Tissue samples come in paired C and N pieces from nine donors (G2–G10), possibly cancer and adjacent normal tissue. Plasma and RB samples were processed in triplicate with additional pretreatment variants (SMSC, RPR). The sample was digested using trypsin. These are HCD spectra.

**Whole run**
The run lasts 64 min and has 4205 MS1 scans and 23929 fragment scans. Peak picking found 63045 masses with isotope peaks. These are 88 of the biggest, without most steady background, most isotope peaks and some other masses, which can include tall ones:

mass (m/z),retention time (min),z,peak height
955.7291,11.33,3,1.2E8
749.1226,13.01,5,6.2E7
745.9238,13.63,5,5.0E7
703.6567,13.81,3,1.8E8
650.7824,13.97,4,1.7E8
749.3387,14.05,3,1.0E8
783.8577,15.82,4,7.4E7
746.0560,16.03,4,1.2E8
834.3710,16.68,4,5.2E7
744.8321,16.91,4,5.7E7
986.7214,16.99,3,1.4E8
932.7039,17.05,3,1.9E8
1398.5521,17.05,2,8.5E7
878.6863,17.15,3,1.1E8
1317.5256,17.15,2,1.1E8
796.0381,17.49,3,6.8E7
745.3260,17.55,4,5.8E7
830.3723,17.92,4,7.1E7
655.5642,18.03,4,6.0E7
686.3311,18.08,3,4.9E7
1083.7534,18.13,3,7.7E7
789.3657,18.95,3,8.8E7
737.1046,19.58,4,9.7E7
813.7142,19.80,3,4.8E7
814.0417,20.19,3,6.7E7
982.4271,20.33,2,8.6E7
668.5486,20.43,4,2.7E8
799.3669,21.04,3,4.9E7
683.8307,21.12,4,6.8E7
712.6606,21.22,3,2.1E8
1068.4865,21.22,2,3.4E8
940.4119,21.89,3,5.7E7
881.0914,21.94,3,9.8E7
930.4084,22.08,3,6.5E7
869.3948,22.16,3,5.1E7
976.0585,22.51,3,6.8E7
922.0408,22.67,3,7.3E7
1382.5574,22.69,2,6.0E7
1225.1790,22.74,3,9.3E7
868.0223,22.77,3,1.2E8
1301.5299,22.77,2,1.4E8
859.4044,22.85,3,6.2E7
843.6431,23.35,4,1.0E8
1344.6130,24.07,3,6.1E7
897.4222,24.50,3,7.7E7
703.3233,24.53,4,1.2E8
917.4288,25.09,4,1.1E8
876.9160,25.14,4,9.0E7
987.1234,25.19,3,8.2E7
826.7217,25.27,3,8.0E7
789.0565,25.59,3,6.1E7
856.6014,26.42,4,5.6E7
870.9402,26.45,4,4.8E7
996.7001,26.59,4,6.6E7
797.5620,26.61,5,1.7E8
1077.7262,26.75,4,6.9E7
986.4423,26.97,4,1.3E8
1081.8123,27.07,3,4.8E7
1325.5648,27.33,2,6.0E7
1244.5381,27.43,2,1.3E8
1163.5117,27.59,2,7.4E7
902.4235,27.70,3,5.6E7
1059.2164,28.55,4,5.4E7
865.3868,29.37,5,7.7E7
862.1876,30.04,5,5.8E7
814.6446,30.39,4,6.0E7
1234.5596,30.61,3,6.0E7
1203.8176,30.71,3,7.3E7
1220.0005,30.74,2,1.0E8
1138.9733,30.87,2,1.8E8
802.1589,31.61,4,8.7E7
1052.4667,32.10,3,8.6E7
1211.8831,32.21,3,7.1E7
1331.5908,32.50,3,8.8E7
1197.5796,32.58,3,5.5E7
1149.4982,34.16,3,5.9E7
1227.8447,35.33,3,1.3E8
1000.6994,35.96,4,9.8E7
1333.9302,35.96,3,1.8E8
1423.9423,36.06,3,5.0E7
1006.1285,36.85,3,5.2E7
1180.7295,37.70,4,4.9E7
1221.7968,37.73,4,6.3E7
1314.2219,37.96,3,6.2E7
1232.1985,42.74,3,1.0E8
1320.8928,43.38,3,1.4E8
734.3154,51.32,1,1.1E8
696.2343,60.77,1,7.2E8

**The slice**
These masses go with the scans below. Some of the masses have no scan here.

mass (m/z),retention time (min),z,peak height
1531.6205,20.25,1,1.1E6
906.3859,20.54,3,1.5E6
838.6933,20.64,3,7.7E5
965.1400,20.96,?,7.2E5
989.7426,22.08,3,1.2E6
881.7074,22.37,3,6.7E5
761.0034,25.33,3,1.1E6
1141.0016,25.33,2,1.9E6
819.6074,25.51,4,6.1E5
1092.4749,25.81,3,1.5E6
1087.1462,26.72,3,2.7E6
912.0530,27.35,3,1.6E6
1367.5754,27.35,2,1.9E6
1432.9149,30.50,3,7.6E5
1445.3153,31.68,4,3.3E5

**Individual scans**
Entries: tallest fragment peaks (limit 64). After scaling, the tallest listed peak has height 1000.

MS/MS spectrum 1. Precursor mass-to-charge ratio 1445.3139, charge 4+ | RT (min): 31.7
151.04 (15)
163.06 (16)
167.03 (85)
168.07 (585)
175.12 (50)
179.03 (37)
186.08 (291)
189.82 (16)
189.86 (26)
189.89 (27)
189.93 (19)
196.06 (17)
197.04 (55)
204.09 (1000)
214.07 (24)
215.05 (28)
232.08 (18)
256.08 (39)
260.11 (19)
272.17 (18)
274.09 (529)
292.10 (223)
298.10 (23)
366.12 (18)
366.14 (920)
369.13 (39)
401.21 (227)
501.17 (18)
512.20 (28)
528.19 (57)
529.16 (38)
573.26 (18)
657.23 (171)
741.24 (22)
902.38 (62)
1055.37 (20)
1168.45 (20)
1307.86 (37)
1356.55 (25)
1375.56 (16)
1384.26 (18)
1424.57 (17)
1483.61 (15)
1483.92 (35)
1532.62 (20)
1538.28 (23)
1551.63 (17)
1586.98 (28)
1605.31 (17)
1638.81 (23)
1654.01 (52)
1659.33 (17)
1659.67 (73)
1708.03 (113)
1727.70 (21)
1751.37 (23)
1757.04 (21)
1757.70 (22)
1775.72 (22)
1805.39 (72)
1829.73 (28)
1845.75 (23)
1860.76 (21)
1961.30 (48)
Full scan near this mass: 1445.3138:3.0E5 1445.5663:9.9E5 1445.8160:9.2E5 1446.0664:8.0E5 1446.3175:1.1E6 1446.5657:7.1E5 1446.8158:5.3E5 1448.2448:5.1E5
Possible sequences: {"AC[Carbamidomethyl]HC[Carbamidomethyl]PDAGGELIC[Carbamidomethyl]YQLPGC[Carbamidomethyl]HGN[Glycan:HexNAc4Hex5Fuc1NeuAc1]FSDAEEGDPER": 0.90}
Fragment ions: ox HexNAc-2H2O 168.07, y1 175.12, ox HexNAc-H2O 186.08, ox HexNAc 204.09, b4-18^2 256.08, ox NeuAc-H2O 274.09, ox NeuAc 292.10, int C[Carbamidomethyl]H 298.10, ox HexHexNAc 366.14, b3 369.13, y3 401.21, a4 501.17, ox HexHexNAcFuc 512.20, ox Hex2HexNAc 528.19, b4 529.16, y5 573.26, ox HexHexNAcNeuAc 657.23, b6 741.24, y8 902.38, b10 1055.37, b11 1168.45, Y1^3 1307.86, Y1+Fuc^3 1356.55, Y2^3 1375.56, Y1^2 1961.30

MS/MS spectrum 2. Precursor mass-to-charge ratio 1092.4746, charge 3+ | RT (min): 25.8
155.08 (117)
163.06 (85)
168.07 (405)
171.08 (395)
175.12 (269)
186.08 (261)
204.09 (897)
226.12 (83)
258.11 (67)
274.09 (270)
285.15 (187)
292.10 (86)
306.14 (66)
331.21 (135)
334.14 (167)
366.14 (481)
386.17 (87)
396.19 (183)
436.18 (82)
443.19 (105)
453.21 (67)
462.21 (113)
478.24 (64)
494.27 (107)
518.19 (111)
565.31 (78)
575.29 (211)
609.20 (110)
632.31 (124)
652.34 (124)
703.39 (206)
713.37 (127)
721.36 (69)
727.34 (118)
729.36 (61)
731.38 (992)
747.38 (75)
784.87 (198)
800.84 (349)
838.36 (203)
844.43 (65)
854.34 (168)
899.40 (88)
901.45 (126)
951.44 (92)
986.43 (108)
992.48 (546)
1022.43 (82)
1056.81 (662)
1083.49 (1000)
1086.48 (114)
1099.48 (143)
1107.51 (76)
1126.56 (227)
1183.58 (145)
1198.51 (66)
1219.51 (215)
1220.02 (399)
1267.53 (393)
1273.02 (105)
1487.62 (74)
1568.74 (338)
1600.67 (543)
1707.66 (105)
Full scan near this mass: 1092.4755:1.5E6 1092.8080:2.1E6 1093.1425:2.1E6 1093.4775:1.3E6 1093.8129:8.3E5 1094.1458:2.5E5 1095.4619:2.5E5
Possible sequences: {"GPP[Oxidation]GHLGVP[Oxidation]GPQGP[Oxidation]SGQP[Oxidation]GYC[Carbamidomethyl]DP[Oxidation]SSC[Carbamidomethyl]SAYGVR": 0.70, "GP[Oxidation]PGHLGVP[Oxidation]GPQGP[Oxidation]SGQP[Oxidation]GYC[Carbamidomethyl]DP[Oxidation]SSC[Carbamidomethyl]SAYGVR": 0.05}
Fragment ions (best match): b2 155.08, y1 175.12, int GP[Oxidation]S 258.11, y3 331.21, int P[Oxidation]GY 334.14, int QGP[Oxidation]S 386.17, int P[Oxidation]GPQ 396.19, int P[Oxidation]GPQG 453.21, b5 462.21, int P[Oxidation]GHLG 478.24, y4 494.27, y5 565.31, b6 575.29, int P[Oxidation]GYC[Carbamidomethyl]D 609.20, b7 632.31, y6 652.34, a8 703.39, b8-18 713.37, b8 731.38, b17^2 784.87, b9 844.43, y15^2 854.34, y8 899.40, b10 901.45, b20^2 951.44, y9 986.43, parent-18^3 1086.48, y10 1099.48, b12 1126.56, b13 1183.58, y24^2 1273.02, b17 1568.74, y15 1707.66

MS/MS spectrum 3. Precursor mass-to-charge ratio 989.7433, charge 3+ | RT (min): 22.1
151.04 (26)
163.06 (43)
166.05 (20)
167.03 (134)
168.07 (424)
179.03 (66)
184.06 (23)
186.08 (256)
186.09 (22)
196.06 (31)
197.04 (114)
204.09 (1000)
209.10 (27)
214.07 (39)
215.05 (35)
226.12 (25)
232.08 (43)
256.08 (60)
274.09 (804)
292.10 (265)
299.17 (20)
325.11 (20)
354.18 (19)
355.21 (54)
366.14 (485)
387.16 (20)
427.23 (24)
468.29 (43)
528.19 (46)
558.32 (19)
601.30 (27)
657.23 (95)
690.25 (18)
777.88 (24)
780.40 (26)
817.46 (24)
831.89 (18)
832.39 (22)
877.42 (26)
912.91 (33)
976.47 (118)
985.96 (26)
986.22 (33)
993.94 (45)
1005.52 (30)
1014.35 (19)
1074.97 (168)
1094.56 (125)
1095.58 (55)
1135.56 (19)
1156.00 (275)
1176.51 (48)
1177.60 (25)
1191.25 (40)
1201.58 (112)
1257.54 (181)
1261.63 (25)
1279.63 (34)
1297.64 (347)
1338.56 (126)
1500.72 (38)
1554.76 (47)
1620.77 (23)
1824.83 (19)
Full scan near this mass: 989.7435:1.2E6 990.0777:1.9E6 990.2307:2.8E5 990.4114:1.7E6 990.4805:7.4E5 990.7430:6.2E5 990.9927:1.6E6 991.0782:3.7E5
Possible sequences: {"N[Glycan:HexNAc3Hex6NeuAc1]YSYVIHAK": 0.90}
Fragment ions: ox HexNAc-2H2O 168.07, ox HexNAc-H2O 186.08, ox HexNAc 204.09, int HA 209.10, ox NeuAc-H2O 274.09, ox NeuAc 292.10, y3 355.21, ox HexHexNAc 366.14, y4 468.29, ox Hex2HexNAc 528.19, ox HexHexNAcNeuAc 657.23, y7 817.46, Y3^2 831.89, Y3^2+i 832.39, b7 877.42, Y4^2 912.91, Y5^2 993.94, Y0 1094.56, Y1 1297.64, Y2 1500.72, Y4 1824.83

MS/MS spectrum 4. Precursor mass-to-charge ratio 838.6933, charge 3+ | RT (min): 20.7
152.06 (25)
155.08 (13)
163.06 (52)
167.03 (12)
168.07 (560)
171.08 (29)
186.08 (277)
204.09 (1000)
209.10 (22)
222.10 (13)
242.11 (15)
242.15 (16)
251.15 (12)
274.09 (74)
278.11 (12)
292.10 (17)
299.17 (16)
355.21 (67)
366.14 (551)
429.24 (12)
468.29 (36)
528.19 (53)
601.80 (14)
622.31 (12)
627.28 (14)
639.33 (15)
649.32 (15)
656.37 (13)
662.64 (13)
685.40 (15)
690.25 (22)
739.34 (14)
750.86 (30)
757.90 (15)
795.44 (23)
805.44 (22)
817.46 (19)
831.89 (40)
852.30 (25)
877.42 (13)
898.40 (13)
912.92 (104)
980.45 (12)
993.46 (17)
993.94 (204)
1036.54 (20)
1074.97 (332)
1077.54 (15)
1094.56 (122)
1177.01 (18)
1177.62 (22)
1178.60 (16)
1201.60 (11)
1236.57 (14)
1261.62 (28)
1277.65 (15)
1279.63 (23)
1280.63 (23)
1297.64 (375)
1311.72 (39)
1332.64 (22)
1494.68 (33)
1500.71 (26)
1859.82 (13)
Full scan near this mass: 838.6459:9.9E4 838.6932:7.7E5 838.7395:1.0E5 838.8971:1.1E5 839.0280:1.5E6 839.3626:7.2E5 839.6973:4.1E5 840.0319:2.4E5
Possible sequences: {"NYSYVIHAK plus an N-glycan near 1420 Da; its composition is open": 0.90}
Fragment ions: ox HexNAc-2H2O 168.07, ox HexNAc-H2O 186.08, ox HexNAc 204.09, int HA 209.10, int IH 251.15, b2 278.11, y3 355.21, ox HexHexNAc 366.14, y4 468.29, ox Hex2HexNAc 528.19, b5 627.28, Y1^2 649.32, Y2^2 750.86, y7 817.46, Y3^2 831.89, b7 877.42, Y4^2 912.92, Y5^2 993.94, Y0 1094.56, Y1 1297.64, Y2 1500.71

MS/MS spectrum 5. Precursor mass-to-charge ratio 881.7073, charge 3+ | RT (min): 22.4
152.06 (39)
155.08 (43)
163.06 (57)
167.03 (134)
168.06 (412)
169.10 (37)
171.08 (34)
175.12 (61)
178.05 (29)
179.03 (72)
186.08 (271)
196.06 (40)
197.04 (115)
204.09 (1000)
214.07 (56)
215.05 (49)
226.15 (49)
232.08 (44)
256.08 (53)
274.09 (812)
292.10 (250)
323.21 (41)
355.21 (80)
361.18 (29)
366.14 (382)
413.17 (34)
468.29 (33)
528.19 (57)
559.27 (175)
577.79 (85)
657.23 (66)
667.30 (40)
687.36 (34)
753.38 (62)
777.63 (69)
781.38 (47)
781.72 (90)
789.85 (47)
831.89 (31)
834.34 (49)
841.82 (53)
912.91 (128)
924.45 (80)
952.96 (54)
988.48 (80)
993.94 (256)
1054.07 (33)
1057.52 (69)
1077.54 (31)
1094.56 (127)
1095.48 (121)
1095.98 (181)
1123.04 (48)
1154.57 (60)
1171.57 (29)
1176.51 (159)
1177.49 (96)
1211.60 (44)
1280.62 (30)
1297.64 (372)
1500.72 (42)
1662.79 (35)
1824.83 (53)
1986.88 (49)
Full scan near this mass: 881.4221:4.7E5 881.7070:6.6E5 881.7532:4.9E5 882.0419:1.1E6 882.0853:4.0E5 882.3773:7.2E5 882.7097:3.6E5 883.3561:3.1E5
Possible sequences: {"N[Glycan:HexNAc3Hex4NeuAc1]YSYVIHAK": 0.90}
Fragment ions: ox HexNAc-2H2O 168.06, ox HexNAc-H2O 186.08, ox HexNAc 204.09, ox NeuAc-H2O 274.09, ox NeuAc 292.10, y3 355.21, ox HexHexNAc 366.14, y4 468.29, ox Hex2HexNAc 528.19, ox HexHexNAcNeuAc 657.23, Y3^2 831.89, Y4^2 912.91, Y5^2 993.94, Y0 1094.56, Y1 1297.64, Y2 1500.72, Y3 1662.79, Y4 1824.83, Y5 1986.88

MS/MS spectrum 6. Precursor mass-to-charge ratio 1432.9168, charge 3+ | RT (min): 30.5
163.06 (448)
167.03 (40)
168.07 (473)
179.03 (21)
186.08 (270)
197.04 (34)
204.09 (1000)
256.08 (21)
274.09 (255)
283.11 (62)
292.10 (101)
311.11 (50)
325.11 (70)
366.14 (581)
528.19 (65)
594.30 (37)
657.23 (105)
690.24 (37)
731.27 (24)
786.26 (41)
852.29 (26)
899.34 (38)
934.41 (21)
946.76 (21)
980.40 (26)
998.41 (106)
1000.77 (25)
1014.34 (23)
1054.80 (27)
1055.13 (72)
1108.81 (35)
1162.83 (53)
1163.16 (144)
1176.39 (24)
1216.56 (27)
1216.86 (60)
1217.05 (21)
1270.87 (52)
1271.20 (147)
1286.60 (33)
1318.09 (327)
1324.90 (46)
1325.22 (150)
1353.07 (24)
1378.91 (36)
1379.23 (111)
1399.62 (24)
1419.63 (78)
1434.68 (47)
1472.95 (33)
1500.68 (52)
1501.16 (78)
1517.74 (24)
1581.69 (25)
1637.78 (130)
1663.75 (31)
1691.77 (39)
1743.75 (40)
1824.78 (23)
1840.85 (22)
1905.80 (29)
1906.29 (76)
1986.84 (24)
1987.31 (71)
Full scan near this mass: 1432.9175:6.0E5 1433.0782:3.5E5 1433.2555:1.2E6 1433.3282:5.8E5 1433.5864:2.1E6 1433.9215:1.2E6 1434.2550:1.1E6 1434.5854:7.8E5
Possible sequences: {"M[Oxidation]YSEGSDIVPQSNETALHYFK carrying about 1865 Da of N-glycan of unsettled composition": 0.90}
Fragment ions: ox HexNAc-2H2O 168.07, ox HexNAc-H2O 186.08, ox HexNAc 204.09, a2 283.11, b2 311.11, ox HexHexNAc 366.14, ox Hex2HexNAc 528.19, y4 594.30, b7 786.26, b8 899.34, b9-64 934.41, Y2^3 946.76, b9-18 980.40, b9 998.41, Y3^3 1000.77, Y4^3 1054.80, Y4^3+i 1055.13, Y5^3 1108.81, Y0^2 1216.56, Y1^2 1318.09, Y2^2 1419.63, Y4^2 1581.69

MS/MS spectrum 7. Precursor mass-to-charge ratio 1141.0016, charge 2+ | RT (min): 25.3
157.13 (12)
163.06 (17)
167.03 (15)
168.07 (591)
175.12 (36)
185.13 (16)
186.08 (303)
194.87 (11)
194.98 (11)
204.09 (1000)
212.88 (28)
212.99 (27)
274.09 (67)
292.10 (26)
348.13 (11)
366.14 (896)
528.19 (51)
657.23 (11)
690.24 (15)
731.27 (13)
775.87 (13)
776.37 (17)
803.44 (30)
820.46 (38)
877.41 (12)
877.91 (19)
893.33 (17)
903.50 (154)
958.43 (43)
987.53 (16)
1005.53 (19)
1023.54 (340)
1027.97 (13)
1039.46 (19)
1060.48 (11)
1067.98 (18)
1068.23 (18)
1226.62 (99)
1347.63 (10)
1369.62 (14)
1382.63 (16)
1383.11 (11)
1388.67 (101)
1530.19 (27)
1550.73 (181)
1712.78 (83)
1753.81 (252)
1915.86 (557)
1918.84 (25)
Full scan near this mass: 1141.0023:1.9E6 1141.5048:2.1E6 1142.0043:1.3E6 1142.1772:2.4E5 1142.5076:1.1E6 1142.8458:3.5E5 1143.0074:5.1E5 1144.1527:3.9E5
Possible sequences: {"ALVNFTR, glycosylated (about 1461 Da of glycan, composition uncertain)": 0.90}
Fragment ions: a2 157.13, ox HexNAc-2H2O 168.07, y1 175.12, b2 185.13, ox HexNAc-H2O 186.08, ox HexNAc 204.09, ox HexHexNAc 366.14, ox Hex2HexNAc 528.19, Y4^2 775.87, Y4^2+i 776.37, Y0 820.46, Y1 1023.54, Y2 1226.62, Y3 1388.67, Y4 1550.73, Y5 1712.78

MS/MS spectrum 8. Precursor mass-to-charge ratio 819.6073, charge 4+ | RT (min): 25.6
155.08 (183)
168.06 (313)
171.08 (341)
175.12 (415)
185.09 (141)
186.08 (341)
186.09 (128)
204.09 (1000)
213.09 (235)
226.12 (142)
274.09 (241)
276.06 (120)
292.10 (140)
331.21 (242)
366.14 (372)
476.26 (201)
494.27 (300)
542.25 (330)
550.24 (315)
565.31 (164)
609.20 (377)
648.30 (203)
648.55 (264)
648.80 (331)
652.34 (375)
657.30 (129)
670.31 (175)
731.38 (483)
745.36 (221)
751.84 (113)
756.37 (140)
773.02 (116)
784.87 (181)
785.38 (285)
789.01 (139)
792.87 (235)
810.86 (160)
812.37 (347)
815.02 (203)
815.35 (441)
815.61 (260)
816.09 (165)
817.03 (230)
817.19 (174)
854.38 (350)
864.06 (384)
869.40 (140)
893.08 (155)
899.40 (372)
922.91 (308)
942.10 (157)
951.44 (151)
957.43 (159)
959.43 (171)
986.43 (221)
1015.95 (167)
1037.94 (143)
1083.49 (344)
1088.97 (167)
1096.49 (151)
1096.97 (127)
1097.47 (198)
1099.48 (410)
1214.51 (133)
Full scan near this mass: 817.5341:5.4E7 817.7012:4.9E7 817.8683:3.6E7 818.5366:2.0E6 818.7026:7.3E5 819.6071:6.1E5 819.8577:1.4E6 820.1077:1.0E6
Possible sequences: {"GPP[Oxidation]GHLGVP[Oxidation]GPQGP[Oxidation]SGQP[Oxidation]GYC[Carbamidomethyl]DP[Oxidation]SSC[Carbamidomethyl]SAYGVR": 0.15, "GPP[Oxidation]GHLGVP[Oxidation]GP[Oxidation]QGPSGQP[Oxidation]GYC[Carbamidomethyl]DP[Oxidation]SSC[Carbamidomethyl]SAYGVR": 0.15}
Fragment ions (best match): b2 155.08, y1 175.12, y3 331.21, y4-18 476.26, y4 494.27, y10^2 550.24, y5 565.31, int P[Oxidation]GYC[Carbamidomethyl]D 609.20, y6 652.34, b8 731.38, b17^2 784.87, b17^2+i 785.38, y7 812.37, parent-17^4 815.35, parent-17^4+i 815.61, y8 899.40, b20^2 951.44, y9 986.43, b22^2 1088.97, y10 1099.48, y11 1214.51

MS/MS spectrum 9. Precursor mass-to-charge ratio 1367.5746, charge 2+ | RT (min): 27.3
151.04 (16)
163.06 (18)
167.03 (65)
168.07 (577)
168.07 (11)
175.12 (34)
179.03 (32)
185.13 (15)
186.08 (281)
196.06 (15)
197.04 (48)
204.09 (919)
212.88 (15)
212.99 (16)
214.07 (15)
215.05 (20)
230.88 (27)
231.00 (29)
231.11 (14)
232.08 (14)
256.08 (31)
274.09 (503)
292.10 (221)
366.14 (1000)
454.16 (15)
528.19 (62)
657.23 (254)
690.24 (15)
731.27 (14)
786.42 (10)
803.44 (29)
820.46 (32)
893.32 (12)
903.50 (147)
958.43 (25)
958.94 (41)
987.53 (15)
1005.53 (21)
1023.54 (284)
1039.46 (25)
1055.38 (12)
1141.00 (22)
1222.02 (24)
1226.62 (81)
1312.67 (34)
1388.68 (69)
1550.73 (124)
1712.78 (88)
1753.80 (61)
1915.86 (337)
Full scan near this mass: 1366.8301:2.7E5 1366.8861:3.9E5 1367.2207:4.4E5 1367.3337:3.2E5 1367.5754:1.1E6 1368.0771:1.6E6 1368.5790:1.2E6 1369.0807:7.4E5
Possible sequences: {"ALVN[Glycan:HexNAc4Hex5NeuAc1]FTR": 0.90}
Fragment ions: ox HexNAc-2H2O 168.07, y1 175.12, b2 185.13, ox HexNAc-H2O 186.08, ox HexNAc 204.09, ox NeuAc-H2O 274.09, ox NeuAc 292.10, ox HexHexNAc 366.14, ox Hex2HexNAc 528.19, ox HexHexNAcNeuAc 657.23, Y0 820.46, Y1 1023.54, Y2 1226.62, Y3 1388.68, Y4 1550.73, Y5 1712.78

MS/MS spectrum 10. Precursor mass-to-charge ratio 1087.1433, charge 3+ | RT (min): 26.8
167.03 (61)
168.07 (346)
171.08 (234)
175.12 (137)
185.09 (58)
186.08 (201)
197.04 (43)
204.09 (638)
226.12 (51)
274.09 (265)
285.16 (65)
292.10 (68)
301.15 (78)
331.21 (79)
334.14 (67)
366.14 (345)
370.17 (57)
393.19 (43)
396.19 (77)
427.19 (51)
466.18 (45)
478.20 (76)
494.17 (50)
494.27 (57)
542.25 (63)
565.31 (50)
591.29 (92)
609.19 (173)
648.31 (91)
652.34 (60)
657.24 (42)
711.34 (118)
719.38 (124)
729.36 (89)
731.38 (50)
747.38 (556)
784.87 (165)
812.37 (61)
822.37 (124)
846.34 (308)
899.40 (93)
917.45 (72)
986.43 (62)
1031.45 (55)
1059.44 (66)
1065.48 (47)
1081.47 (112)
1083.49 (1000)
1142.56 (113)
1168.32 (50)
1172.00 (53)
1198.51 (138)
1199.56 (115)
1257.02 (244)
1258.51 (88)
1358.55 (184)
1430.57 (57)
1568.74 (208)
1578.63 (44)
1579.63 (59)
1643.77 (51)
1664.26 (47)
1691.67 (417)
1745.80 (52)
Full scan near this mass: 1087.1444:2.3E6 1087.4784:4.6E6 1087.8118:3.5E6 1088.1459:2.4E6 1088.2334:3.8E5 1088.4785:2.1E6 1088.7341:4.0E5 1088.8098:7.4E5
Possible sequences: {"GP[Oxidation]P[Oxidation]GHLGVP[Oxidation]GPQGPSGQP[Oxidation]GYC[Carbamidomethyl]DPSSC[Carbamidomethyl]SAYGVR": 0.70}
Fragment ions: b2 171.08, y1 175.12, int PS 185.09, int PQ 226.12, y3 331.21, int P[Oxidation]GY 334.14, int QGPS 370.17, int P[Oxidation]GPQ 396.19, b5 478.20, int P[Oxidation]GYC[Carbamidomethyl] 494.17, y4 494.27, y10^2 542.25, y5 565.31, b6 591.29, int P[Oxidation]GYC[Carbamidomethyl]D 609.19, b7 648.31, y6 652.34, a8 719.38, b8-18 729.36, b8 747.38, b17^2 784.87, y7 812.37, y15^2 846.34, y8 899.40, b10 917.45, y9 986.43, b21^2 1031.45, y20^2 1059.44, y10-18 1065.48, parent-17^3 1081.47, y10 1083.49, b12 1142.56, y22^2 1172.00, y11 1198.51, y24^2 1257.02, y12 1358.55, b17 1568.74, y14 1578.63, y14+i 1579.63, y15 1691.67

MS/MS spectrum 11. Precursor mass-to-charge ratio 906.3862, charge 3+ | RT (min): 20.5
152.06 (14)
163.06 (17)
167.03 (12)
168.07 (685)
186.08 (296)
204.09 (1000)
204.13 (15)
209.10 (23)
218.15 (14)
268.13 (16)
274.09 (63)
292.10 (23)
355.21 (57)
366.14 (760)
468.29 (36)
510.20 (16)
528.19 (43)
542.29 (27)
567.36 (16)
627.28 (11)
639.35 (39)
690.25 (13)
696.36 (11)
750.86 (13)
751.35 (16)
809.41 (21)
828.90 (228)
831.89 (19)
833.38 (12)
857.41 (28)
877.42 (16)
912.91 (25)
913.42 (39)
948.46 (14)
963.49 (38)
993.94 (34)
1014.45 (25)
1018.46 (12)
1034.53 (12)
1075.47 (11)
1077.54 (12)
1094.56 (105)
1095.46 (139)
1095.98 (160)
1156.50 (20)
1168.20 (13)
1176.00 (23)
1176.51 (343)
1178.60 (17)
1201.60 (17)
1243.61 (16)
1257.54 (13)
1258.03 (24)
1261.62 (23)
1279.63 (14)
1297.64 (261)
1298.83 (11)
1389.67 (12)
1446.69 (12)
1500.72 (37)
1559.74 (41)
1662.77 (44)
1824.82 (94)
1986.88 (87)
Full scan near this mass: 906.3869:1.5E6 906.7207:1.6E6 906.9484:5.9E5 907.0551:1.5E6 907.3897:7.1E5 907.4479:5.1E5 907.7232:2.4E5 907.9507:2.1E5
Possible sequences: {"NYSYVIHAK, glycosylated (about 1623 Da of glycan, composition uncertain)": 0.90}
Fragment ions: ox HexNAc-2H2O 168.07, ox HexNAc-H2O 186.08, ox HexNAc 204.09, int HA 209.10, y2 218.15, y3 355.21, ox HexHexNAc 366.14, y4 468.29, b4-18 510.20, ox Hex2HexNAc 528.19, y5 567.36, b5 627.28, Y2^2 750.86, Y3^2 831.89, b7 877.42, Y4^2 912.91, Y4^2+i 913.42, b8 948.46, y8-17 963.49, Y5^2 993.94, Y0 1094.56, Y1 1297.64, Y2 1500.72, Y3 1662.77, Y4 1824.82, Y5 1986.88

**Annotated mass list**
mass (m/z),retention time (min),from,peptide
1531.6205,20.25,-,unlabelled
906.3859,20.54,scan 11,"NYSYVIHAK with an N-glycan of about 1623 Da, composition not settled"
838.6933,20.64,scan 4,NYSYVIHAK plus an N-glycan near 1420 Da; its composition is open
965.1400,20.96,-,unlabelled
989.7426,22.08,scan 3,N[Glycan:HexNAc3Hex6NeuAc1]YSYVIHAK
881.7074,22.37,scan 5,N[Glycan:HexNAc3Hex4NeuAc1]YSYVIHAK
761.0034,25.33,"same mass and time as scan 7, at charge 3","ALVNFTR, glycosylated (about 1461 Da of glycan, composition uncertain)"
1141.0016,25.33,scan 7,"ALVNFTR with an N-glycan of about 1461 Da, composition not settled"
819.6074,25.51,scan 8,GPP[Oxidation]GHLGVP[Oxidation]GPQGP[Oxidation]SGQP[Oxidation]GYC[Carbamidomethyl]DP[Oxidation]SSC[Carbamidomethyl]SAYGVR (only a guess)
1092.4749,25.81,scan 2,GPP[Oxidation]GHLGVP[Oxidation]GPQGP[Oxidation]SGQP[Oxidation]GYC[Carbamidomethyl]DP[Oxidation]SSC[Carbamidomethyl]SAYGVR (uncertain)
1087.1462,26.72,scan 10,GP[Oxidation]P[Oxidation]GHLGVP[Oxidation]GPQGPSGQP[Oxidation]GYC[Carbamidomethyl]DPSSC[Carbamidomethyl]SAYGVR (uncertain)
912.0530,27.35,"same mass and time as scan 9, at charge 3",ALVN[Glycan:HexNAc4Hex5NeuAc1]FTR
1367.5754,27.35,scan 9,ALVN[Glycan:HexNAc4Hex5NeuAc1]FTR
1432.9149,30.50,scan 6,"M[Oxidation]YSEGSDIVPQSNETALHYFK, glycosylated (about 1865 Da of glycan, composition uncertain)"
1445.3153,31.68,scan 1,AC[Carbamidomethyl]HC[Carbamidomethyl]PDAGGELIC[Carbamidomethyl]YQLPGC[Carbamidomethyl]HGN[Glycan:HexNAc4Hex5Fuc1NeuAc1]FSDAEEGDPER